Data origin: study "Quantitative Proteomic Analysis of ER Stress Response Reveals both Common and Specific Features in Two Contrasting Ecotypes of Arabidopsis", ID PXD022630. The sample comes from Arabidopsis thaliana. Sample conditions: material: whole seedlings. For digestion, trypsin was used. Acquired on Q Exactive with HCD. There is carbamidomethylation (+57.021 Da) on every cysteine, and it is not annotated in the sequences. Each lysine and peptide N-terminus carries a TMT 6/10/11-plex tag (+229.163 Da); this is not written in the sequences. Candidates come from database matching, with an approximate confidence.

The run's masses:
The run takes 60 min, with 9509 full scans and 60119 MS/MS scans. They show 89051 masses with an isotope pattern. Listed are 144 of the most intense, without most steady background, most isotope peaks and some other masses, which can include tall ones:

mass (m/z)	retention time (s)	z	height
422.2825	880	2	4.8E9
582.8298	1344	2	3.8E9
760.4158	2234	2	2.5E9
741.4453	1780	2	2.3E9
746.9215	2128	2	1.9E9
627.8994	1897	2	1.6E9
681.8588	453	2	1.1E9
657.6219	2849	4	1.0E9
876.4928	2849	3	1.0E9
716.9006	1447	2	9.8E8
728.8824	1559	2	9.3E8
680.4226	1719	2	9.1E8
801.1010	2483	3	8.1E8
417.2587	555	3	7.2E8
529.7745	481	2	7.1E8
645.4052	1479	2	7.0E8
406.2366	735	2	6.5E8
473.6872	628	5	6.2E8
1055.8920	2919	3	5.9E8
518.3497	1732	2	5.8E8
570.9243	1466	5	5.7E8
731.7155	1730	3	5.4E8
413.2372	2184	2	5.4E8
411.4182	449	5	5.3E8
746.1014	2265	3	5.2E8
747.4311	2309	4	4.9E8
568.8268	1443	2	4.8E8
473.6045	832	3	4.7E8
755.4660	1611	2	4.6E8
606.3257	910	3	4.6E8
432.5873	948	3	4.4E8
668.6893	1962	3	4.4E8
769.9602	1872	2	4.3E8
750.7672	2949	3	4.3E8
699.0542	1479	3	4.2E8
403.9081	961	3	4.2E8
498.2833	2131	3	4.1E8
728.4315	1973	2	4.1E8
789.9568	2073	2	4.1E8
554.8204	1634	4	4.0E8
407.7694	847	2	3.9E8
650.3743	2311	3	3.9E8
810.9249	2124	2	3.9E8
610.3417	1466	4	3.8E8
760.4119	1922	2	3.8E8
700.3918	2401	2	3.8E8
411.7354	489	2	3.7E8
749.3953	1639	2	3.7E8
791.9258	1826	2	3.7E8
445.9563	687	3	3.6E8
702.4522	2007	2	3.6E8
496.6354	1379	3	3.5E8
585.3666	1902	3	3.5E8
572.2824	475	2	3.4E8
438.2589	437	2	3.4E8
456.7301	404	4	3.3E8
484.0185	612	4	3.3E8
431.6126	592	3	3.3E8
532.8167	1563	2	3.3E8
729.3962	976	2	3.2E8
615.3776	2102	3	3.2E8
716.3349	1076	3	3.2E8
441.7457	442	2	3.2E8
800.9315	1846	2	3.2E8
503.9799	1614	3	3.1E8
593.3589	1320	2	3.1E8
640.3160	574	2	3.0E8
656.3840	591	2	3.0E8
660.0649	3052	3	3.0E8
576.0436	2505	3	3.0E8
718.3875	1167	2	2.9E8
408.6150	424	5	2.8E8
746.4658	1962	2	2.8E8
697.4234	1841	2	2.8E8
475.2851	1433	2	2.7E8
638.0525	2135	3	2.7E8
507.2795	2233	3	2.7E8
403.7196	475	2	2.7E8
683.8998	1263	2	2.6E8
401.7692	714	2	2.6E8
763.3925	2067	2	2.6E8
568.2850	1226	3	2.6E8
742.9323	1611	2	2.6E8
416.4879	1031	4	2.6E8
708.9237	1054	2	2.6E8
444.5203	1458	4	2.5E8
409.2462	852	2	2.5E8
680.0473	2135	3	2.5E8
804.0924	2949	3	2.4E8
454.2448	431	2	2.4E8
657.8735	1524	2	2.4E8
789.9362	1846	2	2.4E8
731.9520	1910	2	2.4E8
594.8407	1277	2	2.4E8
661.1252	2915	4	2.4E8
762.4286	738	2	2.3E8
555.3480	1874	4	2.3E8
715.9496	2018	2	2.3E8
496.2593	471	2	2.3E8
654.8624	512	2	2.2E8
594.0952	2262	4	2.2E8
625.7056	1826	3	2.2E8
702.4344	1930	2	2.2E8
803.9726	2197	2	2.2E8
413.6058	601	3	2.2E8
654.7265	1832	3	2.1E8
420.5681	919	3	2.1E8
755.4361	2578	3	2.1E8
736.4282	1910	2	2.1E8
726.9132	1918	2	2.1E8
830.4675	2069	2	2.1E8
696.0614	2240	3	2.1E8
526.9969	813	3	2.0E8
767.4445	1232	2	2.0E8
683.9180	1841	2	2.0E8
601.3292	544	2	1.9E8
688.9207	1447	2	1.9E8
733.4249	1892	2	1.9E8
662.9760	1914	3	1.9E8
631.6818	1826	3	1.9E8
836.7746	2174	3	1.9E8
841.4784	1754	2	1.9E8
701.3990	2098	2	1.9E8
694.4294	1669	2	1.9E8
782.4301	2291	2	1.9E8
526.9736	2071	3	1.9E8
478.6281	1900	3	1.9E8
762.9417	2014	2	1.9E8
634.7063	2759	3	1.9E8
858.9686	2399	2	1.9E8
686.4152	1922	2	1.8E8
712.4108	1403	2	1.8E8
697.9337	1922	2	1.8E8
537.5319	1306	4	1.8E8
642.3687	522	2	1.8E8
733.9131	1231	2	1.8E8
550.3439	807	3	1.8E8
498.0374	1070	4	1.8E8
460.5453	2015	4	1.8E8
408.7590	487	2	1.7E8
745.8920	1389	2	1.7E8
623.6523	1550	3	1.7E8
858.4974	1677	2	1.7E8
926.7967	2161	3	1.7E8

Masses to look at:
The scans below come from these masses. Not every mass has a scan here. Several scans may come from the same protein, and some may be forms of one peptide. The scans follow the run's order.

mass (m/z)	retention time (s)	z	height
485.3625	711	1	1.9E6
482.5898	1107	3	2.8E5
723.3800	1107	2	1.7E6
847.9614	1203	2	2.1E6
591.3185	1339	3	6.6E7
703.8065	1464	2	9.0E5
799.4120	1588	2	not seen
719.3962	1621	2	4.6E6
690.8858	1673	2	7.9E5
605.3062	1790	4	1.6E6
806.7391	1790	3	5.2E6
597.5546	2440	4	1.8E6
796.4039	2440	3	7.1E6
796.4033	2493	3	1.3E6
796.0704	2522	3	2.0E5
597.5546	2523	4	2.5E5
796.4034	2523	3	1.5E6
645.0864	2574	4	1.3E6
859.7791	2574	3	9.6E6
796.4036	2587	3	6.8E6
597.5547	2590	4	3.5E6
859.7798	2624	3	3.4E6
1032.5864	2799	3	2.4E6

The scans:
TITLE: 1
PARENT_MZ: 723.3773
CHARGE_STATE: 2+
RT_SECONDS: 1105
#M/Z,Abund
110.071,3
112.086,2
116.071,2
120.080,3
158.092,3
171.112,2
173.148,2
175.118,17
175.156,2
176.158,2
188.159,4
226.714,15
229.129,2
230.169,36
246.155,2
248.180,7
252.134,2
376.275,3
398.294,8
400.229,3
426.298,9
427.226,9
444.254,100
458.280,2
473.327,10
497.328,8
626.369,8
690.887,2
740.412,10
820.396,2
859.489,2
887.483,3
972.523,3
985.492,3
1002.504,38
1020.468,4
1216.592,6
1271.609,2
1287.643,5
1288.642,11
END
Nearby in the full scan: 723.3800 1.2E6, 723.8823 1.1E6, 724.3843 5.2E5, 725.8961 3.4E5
Peptide call: PVAENFDPTAR (prob. 0.99)
Assignments:
* 112.09 = imm(R-NH3)
* 120.08 = imm(F)
* 158.09 = y1-NH3
* 171.11 = int(VA)
* 175.12 = y1
* 229.13 = y2-NH3
* 230.17 = cleaved tag
* 246.16 = y2
* 398.29 = a2
* 427.23 = y4-NH3
* 444.25 = y4
* 497.33 = b3
* 626.37 = b4
* 740.41 = b5
* 820.40 = y7
* 859.49 = a6
* 887.48 = b6
* 1002.50 = b7
* 1020.47 = y9

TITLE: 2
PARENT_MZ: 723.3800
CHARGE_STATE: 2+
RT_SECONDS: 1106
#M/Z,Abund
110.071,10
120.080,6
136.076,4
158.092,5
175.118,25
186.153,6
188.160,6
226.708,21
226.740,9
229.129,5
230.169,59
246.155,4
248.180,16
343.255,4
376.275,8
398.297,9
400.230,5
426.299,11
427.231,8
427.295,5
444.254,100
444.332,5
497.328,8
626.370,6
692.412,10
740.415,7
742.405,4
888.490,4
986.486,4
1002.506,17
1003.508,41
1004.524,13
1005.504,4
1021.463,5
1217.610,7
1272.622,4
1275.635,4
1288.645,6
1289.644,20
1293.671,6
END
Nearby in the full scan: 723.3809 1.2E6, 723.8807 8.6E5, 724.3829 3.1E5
Same precursor as scan 1 and at about the same time. The peaks in common include scan 1's b3, b4, b5, b7, y1, y2 and y4.
Peptide call: PVAENFDPTAR (prob. 0.99)
Assignments:
* 120.08 = imm(F)
* 158.09 = y1-NH3
* 175.12 = y1
* 229.13 = y2-NH3
* 230.17 = cleaved tag
* 246.16 = y2
* 398.30 = a2
* 427.23 = y4-NH3
* 444.25 = y4
* 497.33 = b3
* 626.37 = b4
* 740.42 = b5
* 1002.51 = b7

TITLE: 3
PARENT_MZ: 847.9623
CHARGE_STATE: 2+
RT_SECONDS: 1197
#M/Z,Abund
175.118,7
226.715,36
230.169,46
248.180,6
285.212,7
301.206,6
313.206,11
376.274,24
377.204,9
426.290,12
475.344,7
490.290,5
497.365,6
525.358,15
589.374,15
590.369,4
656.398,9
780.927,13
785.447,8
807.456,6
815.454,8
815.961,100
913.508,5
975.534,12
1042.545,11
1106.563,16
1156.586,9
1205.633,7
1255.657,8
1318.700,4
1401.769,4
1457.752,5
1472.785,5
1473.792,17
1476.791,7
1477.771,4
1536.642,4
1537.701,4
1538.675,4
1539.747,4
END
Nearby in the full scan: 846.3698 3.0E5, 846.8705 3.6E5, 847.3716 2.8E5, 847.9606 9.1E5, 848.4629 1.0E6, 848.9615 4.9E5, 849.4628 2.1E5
Peptide call: M(ox)LVMEQENVK (prob. 0.99)
Assignments:
* 230.17 = cleaved tag
* 376.27 = y1
* 377.20 = b1
* 426.29 = b2-CH4SO
* 475.34 = y2
* 490.29 = b2
* 525.36 = b3-CH4SO
* 656.40 = b4-CH4SO
* 785.45 = b5-CH4SO
* 815.96 = precursor-CH4SO 2+
* 913.51 = b6-CH4SO
* 975.53 = y6
* 1042.55 = b7-CH4SO
* 1106.56 = b7
* 1156.59 = b8-CH4SO
* 1205.63 = y8
* 1255.66 = b9-CH4SO
* 1318.70 = y9

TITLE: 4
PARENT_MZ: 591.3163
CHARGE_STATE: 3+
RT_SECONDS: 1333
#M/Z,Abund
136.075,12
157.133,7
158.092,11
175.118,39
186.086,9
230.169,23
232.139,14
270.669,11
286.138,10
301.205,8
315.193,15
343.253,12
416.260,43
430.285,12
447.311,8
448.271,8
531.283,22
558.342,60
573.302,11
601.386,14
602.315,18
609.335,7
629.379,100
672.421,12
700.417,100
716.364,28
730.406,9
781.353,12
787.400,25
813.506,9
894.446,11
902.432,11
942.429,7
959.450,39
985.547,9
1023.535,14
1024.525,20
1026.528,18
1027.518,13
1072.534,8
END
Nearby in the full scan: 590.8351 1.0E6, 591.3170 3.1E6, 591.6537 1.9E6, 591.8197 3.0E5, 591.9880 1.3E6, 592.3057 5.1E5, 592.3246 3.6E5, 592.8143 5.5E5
Peptide call: LSQAALGDANADAIGR (prob. 0.99)
Assignments:
* 158.09 = y1-NH3
* 175.12 = y1
* 186.09 = int(AN)
* 230.17 = cleaved tag
* 232.14 = y2
* 286.14 = int(LGD)
* 343.25 = b1
* 416.26 = y4
* 430.29 = b2
* 531.28 = y5
* 558.34 = b3
* 601.39 = a4
* 629.38 = b4
* 672.42 = a5
* 700.42 = b5
* 716.36 = y7
* 787.40 = y8
* 813.51 = b6
* 902.43 = y9
* 942.43 = y10-NH3
* 959.45 = y10
* 985.55 = b8
* 1072.53 = y11

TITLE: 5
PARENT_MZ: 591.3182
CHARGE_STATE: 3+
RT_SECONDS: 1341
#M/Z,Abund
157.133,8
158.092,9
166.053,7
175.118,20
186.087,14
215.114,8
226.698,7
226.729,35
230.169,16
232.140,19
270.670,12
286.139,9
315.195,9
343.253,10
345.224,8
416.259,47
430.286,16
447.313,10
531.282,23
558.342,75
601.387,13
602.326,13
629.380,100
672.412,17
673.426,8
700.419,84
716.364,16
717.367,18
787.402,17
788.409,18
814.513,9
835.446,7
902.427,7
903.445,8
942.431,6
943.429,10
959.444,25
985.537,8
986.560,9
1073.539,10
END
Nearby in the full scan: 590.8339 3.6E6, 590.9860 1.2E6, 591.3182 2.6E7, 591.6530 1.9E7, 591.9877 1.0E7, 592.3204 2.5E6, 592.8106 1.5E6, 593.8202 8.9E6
Same precursor as scan 4 and at about the same time. Shared peaks include that scan's y1, y2, y4, y5, y7, y8, y9 and y10.
Peptide call: LSQAALGDANADAIGR (prob. 0.99)
Assignments:
* 158.09 = y1-NH3
* 175.12 = y1
* 186.09 = int(AN)
* 215.11 = y2-NH3
* 230.17 = cleaved tag
* 232.14 = y2
* 286.14 = int(LGD)
* 343.25 = b1
* 345.22 = y3
* 416.26 = y4
* 430.29 = b2
* 531.28 = y5
* 558.34 = b3
* 601.39 = a4
* 602.33 = y6
* 629.38 = b4
* 672.41 = a5
* 673.43 = a5 13C
* 700.42 = b5
* 716.36 = y7
* 787.40 = y8
* 902.43 = y9
* 942.43 = y10-NH3
* 959.44 = y10
* 985.54 = b8

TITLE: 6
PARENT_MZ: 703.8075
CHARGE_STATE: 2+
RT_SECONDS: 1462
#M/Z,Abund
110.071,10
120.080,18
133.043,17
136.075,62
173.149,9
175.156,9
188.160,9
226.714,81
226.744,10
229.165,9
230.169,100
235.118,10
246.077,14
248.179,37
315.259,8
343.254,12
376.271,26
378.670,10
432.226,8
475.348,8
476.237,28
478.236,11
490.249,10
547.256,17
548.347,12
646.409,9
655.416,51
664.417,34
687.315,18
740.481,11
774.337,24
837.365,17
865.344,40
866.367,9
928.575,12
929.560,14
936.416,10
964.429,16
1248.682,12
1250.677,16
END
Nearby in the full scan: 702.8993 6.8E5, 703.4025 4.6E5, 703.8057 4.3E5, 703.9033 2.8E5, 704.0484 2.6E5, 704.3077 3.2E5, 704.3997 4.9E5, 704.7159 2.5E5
Peptide call: SDDGTCVYNF (prob. 0.80)
Assignments:
* 120.08 = imm(F)
* 133.04 = imm(C(cam))
* 136.08 = imm(Y)
* 230.17 = cleaved tag
* 432.23 = b2
* 547.26 = b3
* 687.32 = b5-H2O
* 837.37 = a6
* 865.34 = b6
* 964.43 = b7

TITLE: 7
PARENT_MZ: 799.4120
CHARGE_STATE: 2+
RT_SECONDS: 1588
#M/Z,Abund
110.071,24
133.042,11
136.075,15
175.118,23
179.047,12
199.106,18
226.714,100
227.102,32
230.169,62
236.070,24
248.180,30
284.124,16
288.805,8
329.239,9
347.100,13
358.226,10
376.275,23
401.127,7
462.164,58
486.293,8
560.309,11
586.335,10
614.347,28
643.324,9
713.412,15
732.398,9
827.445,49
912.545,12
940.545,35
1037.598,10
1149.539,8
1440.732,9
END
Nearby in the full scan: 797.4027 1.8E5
Peptide call: GAQQVNLPVPEGC (prob. 0.99)
Assignments:
* 133.04 = imm(C(cam))
* 179.05 = y1
* 230.17 = cleaved tag
* 236.07 = y2
* 284.12 = int(PEG)
* 347.10 = y3-H2O
* 358.23 = b2
* 462.16 = y4
* 486.29 = b3
* 614.35 = b4
* 713.41 = b5
* 827.45 = b6
* 912.55 = a7
* 940.55 = b7
* 1037.60 = b8

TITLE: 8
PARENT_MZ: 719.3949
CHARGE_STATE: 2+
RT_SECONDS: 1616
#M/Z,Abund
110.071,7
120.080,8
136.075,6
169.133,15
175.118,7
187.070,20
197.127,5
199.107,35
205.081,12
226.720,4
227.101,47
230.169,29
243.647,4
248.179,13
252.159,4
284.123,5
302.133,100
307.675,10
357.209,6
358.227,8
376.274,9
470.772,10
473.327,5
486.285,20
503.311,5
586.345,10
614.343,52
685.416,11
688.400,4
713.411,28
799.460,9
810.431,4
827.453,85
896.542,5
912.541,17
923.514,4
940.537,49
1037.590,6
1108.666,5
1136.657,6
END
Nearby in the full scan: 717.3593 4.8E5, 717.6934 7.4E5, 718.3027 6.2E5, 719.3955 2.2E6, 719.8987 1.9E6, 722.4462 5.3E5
Compared with scan 7, this peptide measures about 160.03 Da lighter. Shared peaks include scan 7's b2, b3, b4, b5, b6, b7 and b8. Moved by the same mass: scan 7's y4 to 302.13 (y3 here).
Peptide call: GAQQVNLPVPEG (prob. 0.99)
Assignments:
* 169.13 = int(PV-CO)
* 187.07 = y2-H2O
* 197.13 = int(PV)
* 199.11 = int(PE-CO)
* 205.08 = y2
* 227.10 = int(PE)
* 230.17 = cleaved tag
* 284.12 = y3-H2O
* 302.13 = y3
* 358.23 = b2
* 486.29 = b3
* 586.35 = a4
* 614.34 = b4
* 685.42 = a5
* 713.41 = b5
* 799.46 = a6
* 810.43 = b6-NH3
* 827.45 = b6
* 912.54 = a7
* 923.51 = b7-NH3
* 940.54 = b7
* 1037.59 = b8
* 1108.67 = a9
* 1136.66 = b9

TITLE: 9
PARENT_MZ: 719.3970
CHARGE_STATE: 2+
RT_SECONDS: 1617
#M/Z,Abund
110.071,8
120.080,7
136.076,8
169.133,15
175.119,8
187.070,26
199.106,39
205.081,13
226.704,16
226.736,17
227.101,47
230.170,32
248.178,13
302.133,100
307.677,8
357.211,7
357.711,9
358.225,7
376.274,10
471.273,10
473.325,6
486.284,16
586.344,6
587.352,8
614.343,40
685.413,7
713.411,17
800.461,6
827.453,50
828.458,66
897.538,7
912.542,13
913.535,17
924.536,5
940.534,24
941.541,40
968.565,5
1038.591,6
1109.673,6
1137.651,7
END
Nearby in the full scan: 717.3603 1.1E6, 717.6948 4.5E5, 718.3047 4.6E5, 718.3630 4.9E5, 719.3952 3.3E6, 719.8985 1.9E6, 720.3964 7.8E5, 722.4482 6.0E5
The same precursor as scan 8 and at about the same time. Recurring here: that scan's b2, b3, b4, b5, b6, b7, y2 and y3.
Peptide call: GAQQVNLPVPEG (prob. 0.99)
Assignments:
* 187.07 = y2-H2O
* 205.08 = y2
* 230.17 = cleaved tag
* 302.13 = y3
* 358.23 = b2
* 486.28 = b3
* 586.34 = a4
* 614.34 = b4
* 685.41 = a5
* 713.41 = b5
* 827.45 = b6
* 912.54 = a7
* 940.53 = b7

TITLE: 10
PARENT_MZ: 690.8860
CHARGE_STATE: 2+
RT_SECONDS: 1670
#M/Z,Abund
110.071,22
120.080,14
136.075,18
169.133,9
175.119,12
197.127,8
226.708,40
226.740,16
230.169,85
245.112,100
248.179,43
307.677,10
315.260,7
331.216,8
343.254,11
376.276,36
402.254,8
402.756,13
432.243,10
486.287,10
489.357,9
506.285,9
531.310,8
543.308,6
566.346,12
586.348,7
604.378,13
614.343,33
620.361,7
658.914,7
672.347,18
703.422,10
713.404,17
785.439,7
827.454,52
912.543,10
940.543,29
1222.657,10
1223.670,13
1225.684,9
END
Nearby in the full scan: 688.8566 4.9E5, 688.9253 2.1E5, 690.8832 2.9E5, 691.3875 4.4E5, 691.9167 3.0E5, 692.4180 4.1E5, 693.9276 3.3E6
Against scan 8, the neutral mass is about 57.02 Da lighter. Shared peaks include scan 8's b3, b4, b5, b6 and b7. Shifted by that mass: that scan's y3 to 245.11 (y2 here).
Peptide call: GAQQVNLPVPE (prob. 0.99)
Assignments:
* 230.17 = cleaved tag
* 245.11 = y2
* 486.29 = b3
* 586.35 = a4
* 614.34 = b4
* 713.40 = b5
* 827.45 = b6
* 912.54 = a7
* 940.54 = b7

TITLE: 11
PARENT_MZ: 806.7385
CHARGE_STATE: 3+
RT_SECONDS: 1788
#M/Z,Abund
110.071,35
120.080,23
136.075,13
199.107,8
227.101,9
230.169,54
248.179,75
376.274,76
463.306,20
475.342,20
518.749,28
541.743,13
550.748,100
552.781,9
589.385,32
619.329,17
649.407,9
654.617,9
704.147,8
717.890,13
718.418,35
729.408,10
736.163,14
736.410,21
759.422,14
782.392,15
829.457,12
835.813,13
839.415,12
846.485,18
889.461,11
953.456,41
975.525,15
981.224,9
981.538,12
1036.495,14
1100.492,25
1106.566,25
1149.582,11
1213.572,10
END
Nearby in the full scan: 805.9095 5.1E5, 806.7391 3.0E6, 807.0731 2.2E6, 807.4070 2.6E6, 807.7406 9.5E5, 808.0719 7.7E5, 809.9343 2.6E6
Compared with scan 3, this peptide measures about 723.28 Da heavier. Shared peaks include that scan's y1, y2 and y6. Moved by the same mass: scan 3's b1 to 1100.49 (b7 here), b2 to 1213.57 (b8 here).
Peptide call: LM(ox)EYGNM(ox)LVMEQENVK (prob. 0.99)
Assignments:
* 136.08 = imm(Y)
* 230.17 = cleaved tag
* 376.27 = y1
* 475.34 = y2
* 589.39 = y3
* 619.33 = b3
* 782.39 = b4
* 829.46 = y5-NH3
* 839.42 = b5
* 846.49 = y5
* 889.46 = b6-CH4SO
* 953.46 = b6
* 975.53 = y6
* 1036.50 = b7-CH4SO
* 1100.49 = b7
* 1106.57 = y7
* 1149.58 = b8-CH4SO
* 1213.57 = b8

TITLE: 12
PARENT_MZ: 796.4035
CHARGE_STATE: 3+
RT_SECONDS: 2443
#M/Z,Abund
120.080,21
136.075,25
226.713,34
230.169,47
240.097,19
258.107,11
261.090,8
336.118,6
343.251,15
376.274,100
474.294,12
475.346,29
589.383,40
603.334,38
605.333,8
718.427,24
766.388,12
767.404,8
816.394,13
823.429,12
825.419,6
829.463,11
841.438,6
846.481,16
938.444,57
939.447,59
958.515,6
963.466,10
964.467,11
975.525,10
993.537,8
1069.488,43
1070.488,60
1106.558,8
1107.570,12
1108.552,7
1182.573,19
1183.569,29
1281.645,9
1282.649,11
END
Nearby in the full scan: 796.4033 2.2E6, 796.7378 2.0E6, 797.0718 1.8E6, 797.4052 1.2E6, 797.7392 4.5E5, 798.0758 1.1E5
Compared with scan 11, this peptide measures about 31.01 Da lighter. Recurring here: scan 11's y1, y2, y3, y5, y6 and y7. Shifted by that mass: that scan's b7 to 1069.49, b8 to 1182.57.
Peptide call: LMEYGN(deam)MLVMEQENVK (prob. 0.99)
Assignments:
* 136.08 = imm(Y)
* 230.17 = cleaved tag
* 240.10 = int(EQ-H2O)
* 258.11 = int(EQ)
* 261.09 = int(ME)
* 336.12 = int(YGN(deam))
* 343.25 = b1
* 376.27 = y1
* 474.29 = b2
* 475.35 = y2
* 589.38 = y3
* 603.33 = b3
* 718.43 = y4
* 766.39 = b4
* 767.40 = b4 13C
* 823.43 = b5
* 829.46 = y5-NH3
* 846.48 = y5
* 938.44 = b6
* 939.45 = b6 13C
* 958.52 = y6-NH3
* 975.53 = y6
* 1069.49 = b7
* 1106.56 = y7
* 1182.57 = b8
* 1281.65 = b9
* 1282.65 = b9 13C

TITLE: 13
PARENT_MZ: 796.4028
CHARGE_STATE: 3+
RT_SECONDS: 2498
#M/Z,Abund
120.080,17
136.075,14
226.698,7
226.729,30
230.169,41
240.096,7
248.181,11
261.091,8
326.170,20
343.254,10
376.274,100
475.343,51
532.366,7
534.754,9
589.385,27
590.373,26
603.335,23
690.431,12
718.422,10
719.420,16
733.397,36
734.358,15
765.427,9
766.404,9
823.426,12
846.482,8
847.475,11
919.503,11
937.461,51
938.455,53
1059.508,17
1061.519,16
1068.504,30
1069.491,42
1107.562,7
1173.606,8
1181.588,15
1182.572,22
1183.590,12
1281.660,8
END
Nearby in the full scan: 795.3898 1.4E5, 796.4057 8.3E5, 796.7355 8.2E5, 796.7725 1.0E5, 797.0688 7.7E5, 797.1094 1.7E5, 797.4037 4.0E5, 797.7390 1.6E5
Same precursor as scan 12. A modification may sit on another residue here, which would move the fragments between the two sites. Recurring here: scan 12's b1, b3, b4, b5, y1 and y2.
Peptide call: LMEYGNMLVMEQEN(deam)VK (prob. 0.90)
Assignments:
* 136.08 = imm(Y)
* 230.17 = cleaved tag
* 261.09 = int(ME)
* 343.25 = b1
* 376.27 = y1
* 475.34 = y2
* 590.37 = y3
* 603.34 = b3
* 719.42 = y4
* 766.40 = b4
* 823.43 = b5
* 847.48 = y5
* 937.46 = b6
* 938.46 = b6 13C
* 1068.50 = b7
* 1107.56 = y7
* 1181.59 = b8

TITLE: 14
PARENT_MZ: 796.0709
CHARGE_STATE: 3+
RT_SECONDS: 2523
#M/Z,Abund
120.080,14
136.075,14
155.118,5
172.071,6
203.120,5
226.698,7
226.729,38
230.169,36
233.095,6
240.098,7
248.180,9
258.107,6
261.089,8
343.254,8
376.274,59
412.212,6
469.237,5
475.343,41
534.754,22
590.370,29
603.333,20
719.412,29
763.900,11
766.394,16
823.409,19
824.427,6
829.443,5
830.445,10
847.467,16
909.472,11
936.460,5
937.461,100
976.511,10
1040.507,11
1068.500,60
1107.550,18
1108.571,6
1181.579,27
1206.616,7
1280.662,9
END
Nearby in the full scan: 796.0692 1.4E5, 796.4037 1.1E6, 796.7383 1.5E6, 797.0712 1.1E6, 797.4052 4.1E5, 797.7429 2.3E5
Against scan 13, the neutral mass is about 1.00 Da lighter. Recurring here: scan 13's b3, b4, b5, b6, b7, b8, y1 and y2.
Peptide call: LMEYGNMLVMEQENVK (prob. 0.90)
Assignments:
* 136.08 = imm(Y)
* 172.07 = int(GN)
* 230.17 = cleaved tag
* 233.10 = int(ME-CO)
* 240.10 = int(EQ-H2O)
* 258.11 = int(EQ)
* 261.09 = int(ME)
* 343.25 = b1
* 376.27 = y1
* 475.34 = y2
* 603.33 = b3
* 766.39 = b4
* 823.41 = b5
* 829.44 = y5-NH3
* 909.47 = a6
* 937.46 = b6
* 1040.51 = a7
* 1068.50 = b7
* 1181.58 = b8
* 1280.66 = b9

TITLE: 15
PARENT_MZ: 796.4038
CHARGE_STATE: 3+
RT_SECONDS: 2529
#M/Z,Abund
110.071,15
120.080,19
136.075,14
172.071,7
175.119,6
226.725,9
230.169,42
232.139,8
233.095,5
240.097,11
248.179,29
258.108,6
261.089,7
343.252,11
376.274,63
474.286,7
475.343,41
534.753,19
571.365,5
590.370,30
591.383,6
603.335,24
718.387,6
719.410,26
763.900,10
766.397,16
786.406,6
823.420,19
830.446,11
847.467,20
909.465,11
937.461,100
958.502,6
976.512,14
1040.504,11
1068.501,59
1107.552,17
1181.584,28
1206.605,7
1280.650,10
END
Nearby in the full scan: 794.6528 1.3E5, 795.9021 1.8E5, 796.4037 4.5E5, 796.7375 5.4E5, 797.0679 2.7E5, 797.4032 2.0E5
Same precursor as scan 12. A modification may sit on another residue here, which would move the fragments between the two sites. Shared peaks include scan 12's b1, b3, b4, b5, y1 and y2.
Peptide call: LMEYGNMLVMEQEN(deam)VK (prob. 0.99)
Assignments:
* 136.08 = imm(Y)
* 172.07 = int(GN)
* 230.17 = cleaved tag
* 233.10 = int(ME-CO)
* 240.10 = int(EQ-H2O)
* 258.11 = int(EQ)
* 261.09 = int(ME)
* 343.25 = b1
* 376.27 = y1
* 475.34 = y2
* 590.37 = y3
* 591.38 = y3 13C
* 603.34 = b3
* 719.41 = y4
* 766.40 = b4
* 823.42 = b5
* 830.45 = y5-NH3
* 847.47 = y5
* 909.47 = a6
* 937.46 = b6
* 958.50 = y6-H2O
* 976.51 = y6
* 1040.50 = a7
* 1068.50 = b7
* 1107.55 = y7
* 1181.58 = b8
* 1280.65 = b9

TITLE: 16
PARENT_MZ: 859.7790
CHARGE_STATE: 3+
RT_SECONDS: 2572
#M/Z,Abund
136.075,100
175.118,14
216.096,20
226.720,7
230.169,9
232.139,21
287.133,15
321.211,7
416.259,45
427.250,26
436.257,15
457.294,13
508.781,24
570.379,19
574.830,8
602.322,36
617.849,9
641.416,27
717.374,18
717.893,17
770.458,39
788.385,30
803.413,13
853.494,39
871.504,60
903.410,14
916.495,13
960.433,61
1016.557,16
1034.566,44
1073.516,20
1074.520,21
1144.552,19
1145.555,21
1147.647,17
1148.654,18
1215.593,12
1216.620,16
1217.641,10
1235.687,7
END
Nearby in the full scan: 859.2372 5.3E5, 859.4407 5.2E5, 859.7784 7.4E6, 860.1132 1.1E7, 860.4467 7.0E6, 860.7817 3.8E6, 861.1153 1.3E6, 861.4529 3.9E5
Against scan 5, the neutral mass is about 805.38 Da heavier. Recurring here: that scan's y1, y2, y4 and y6.
Peptide call: VQLAETYLSQAALGDAN(deam)ADAIGR (prob. 0.99)
Assignments:
* 136.08 = imm(Y)
* 175.12 = y1
* 216.10 = int(SQ)
* 230.17 = cleaved tag
* 232.14 = y2
* 287.13 = int(SQA)
* 416.26 = y4
* 457.29 = b2
* 570.38 = b3
* 602.32 = y6
* 641.42 = b4
* 770.46 = b5
* 788.39 = y8
* 853.49 = b6-H2O
* 871.50 = b6
* 903.41 = y9
* 960.43 = y10
* 1016.56 = b7-H2O
* 1034.57 = b7
* 1073.52 = y11
* 1074.52 = y11 13C
* 1144.55 = y12
* 1145.56 = y12 13C
* 1147.65 = b8
* 1148.65 = b8 13C
* 1215.59 = y13

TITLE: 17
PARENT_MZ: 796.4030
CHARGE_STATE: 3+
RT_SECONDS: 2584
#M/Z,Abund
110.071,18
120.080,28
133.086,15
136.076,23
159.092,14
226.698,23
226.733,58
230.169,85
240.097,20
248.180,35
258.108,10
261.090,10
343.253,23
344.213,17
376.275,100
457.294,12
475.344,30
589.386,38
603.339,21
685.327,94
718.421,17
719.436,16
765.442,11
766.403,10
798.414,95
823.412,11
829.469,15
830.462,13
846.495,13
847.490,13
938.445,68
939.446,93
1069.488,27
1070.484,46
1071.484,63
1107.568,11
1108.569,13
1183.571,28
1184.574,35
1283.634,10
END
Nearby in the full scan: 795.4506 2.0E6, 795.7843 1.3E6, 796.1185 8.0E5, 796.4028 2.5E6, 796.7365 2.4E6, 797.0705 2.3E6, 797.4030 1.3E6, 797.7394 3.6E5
Same precursor as scan 13. A modification may sit on another residue here, which would move the fragments between the two sites. The peaks in common include that scan's b1, b3, b4, b5, y1 and y2.
Peptide call: LMEYGN(deam)MLVMEQENVK (prob. 0.99)
Assignments:
* 136.08 = imm(Y)
* 230.17 = cleaved tag
* 343.25 = b1
* 376.28 = y1
* 475.34 = y2
* 589.39 = y3
* 603.34 = b3
* 718.42 = y4
* 766.40 = b4
* 823.41 = b5
* 829.47 = y5-NH3
* 830.46 = y5-NH3 13C
* 846.50 = y5
* 847.49 = y5 13C
* 938.45 = b6
* 1069.49 = b7

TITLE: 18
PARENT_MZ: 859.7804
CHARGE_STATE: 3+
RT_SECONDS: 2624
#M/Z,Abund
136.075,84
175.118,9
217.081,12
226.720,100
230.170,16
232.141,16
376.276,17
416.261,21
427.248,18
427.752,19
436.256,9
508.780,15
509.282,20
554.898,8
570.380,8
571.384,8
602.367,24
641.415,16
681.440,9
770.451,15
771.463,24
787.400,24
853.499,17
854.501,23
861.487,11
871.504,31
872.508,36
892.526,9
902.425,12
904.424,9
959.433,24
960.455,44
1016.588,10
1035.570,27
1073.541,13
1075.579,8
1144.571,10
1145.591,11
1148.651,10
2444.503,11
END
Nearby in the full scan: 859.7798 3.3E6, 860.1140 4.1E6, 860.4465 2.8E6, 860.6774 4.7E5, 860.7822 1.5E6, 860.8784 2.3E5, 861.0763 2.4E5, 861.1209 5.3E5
Peptide call: no confident match

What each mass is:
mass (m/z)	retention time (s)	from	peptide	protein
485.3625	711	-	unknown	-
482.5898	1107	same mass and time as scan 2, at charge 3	PVAENFDPTAR	RCA
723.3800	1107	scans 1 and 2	PVAENFDPTAR	RCA
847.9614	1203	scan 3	M(ox)LVMEQENVK	RCA
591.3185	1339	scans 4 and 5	LSQAALGDANADAIGR	RCA
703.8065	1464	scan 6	SDDGTCVYNF (uncertain)	RCA, if the peptide is right
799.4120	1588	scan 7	GAQQVNLPVPEGC	RCA
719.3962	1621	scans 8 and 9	GAQQVNLPVPEG	RCA
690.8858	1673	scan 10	GAQQVNLPVPE	RCA
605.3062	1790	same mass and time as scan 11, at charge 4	LM(ox)EYGNM(ox)LVMEQENVK	RCA
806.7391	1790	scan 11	LM(ox)EYGNM(ox)LVMEQENVK	RCA
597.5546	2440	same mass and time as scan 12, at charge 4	LMEYGN(deam)MLVMEQENVK	RCA
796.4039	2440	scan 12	LMEYGN(deam)MLVMEQENVK	RCA
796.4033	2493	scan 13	LMEYGNMLVMEQEN(deam)VK	RCA
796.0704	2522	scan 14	LMEYGNMLVMEQENVK	RCA
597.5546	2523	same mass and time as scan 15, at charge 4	LMEYGNMLVMEQEN(deam)VK	RCA
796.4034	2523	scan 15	LMEYGNMLVMEQEN(deam)VK	RCA
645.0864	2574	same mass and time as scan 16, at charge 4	VQLAETYLSQAALGDAN(deam)ADAIGR	RCA
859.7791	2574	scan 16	VQLAETYLSQAALGDAN(deam)ADAIGR	RCA
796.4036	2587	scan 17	LMEYGN(deam)MLVMEQENVK	RCA
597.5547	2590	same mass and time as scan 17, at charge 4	LMEYGN(deam)MLVMEQENVK	RCA
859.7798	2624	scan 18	unknown	-
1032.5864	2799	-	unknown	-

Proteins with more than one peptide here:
- Scans 1, 2, 3, 4, 5, 7, 8, 9, 10, 11, 12, 13, 14, 15, 16 and 17: 8 peptides of Ribulose bisphosphate carboxylase/oxygenase activase, chloroplastic (RCA, P10896). These scans cover residues 393-408, 410-432, 439-451 and 454-464 of its 474 residues. Scan 6 may belong here too.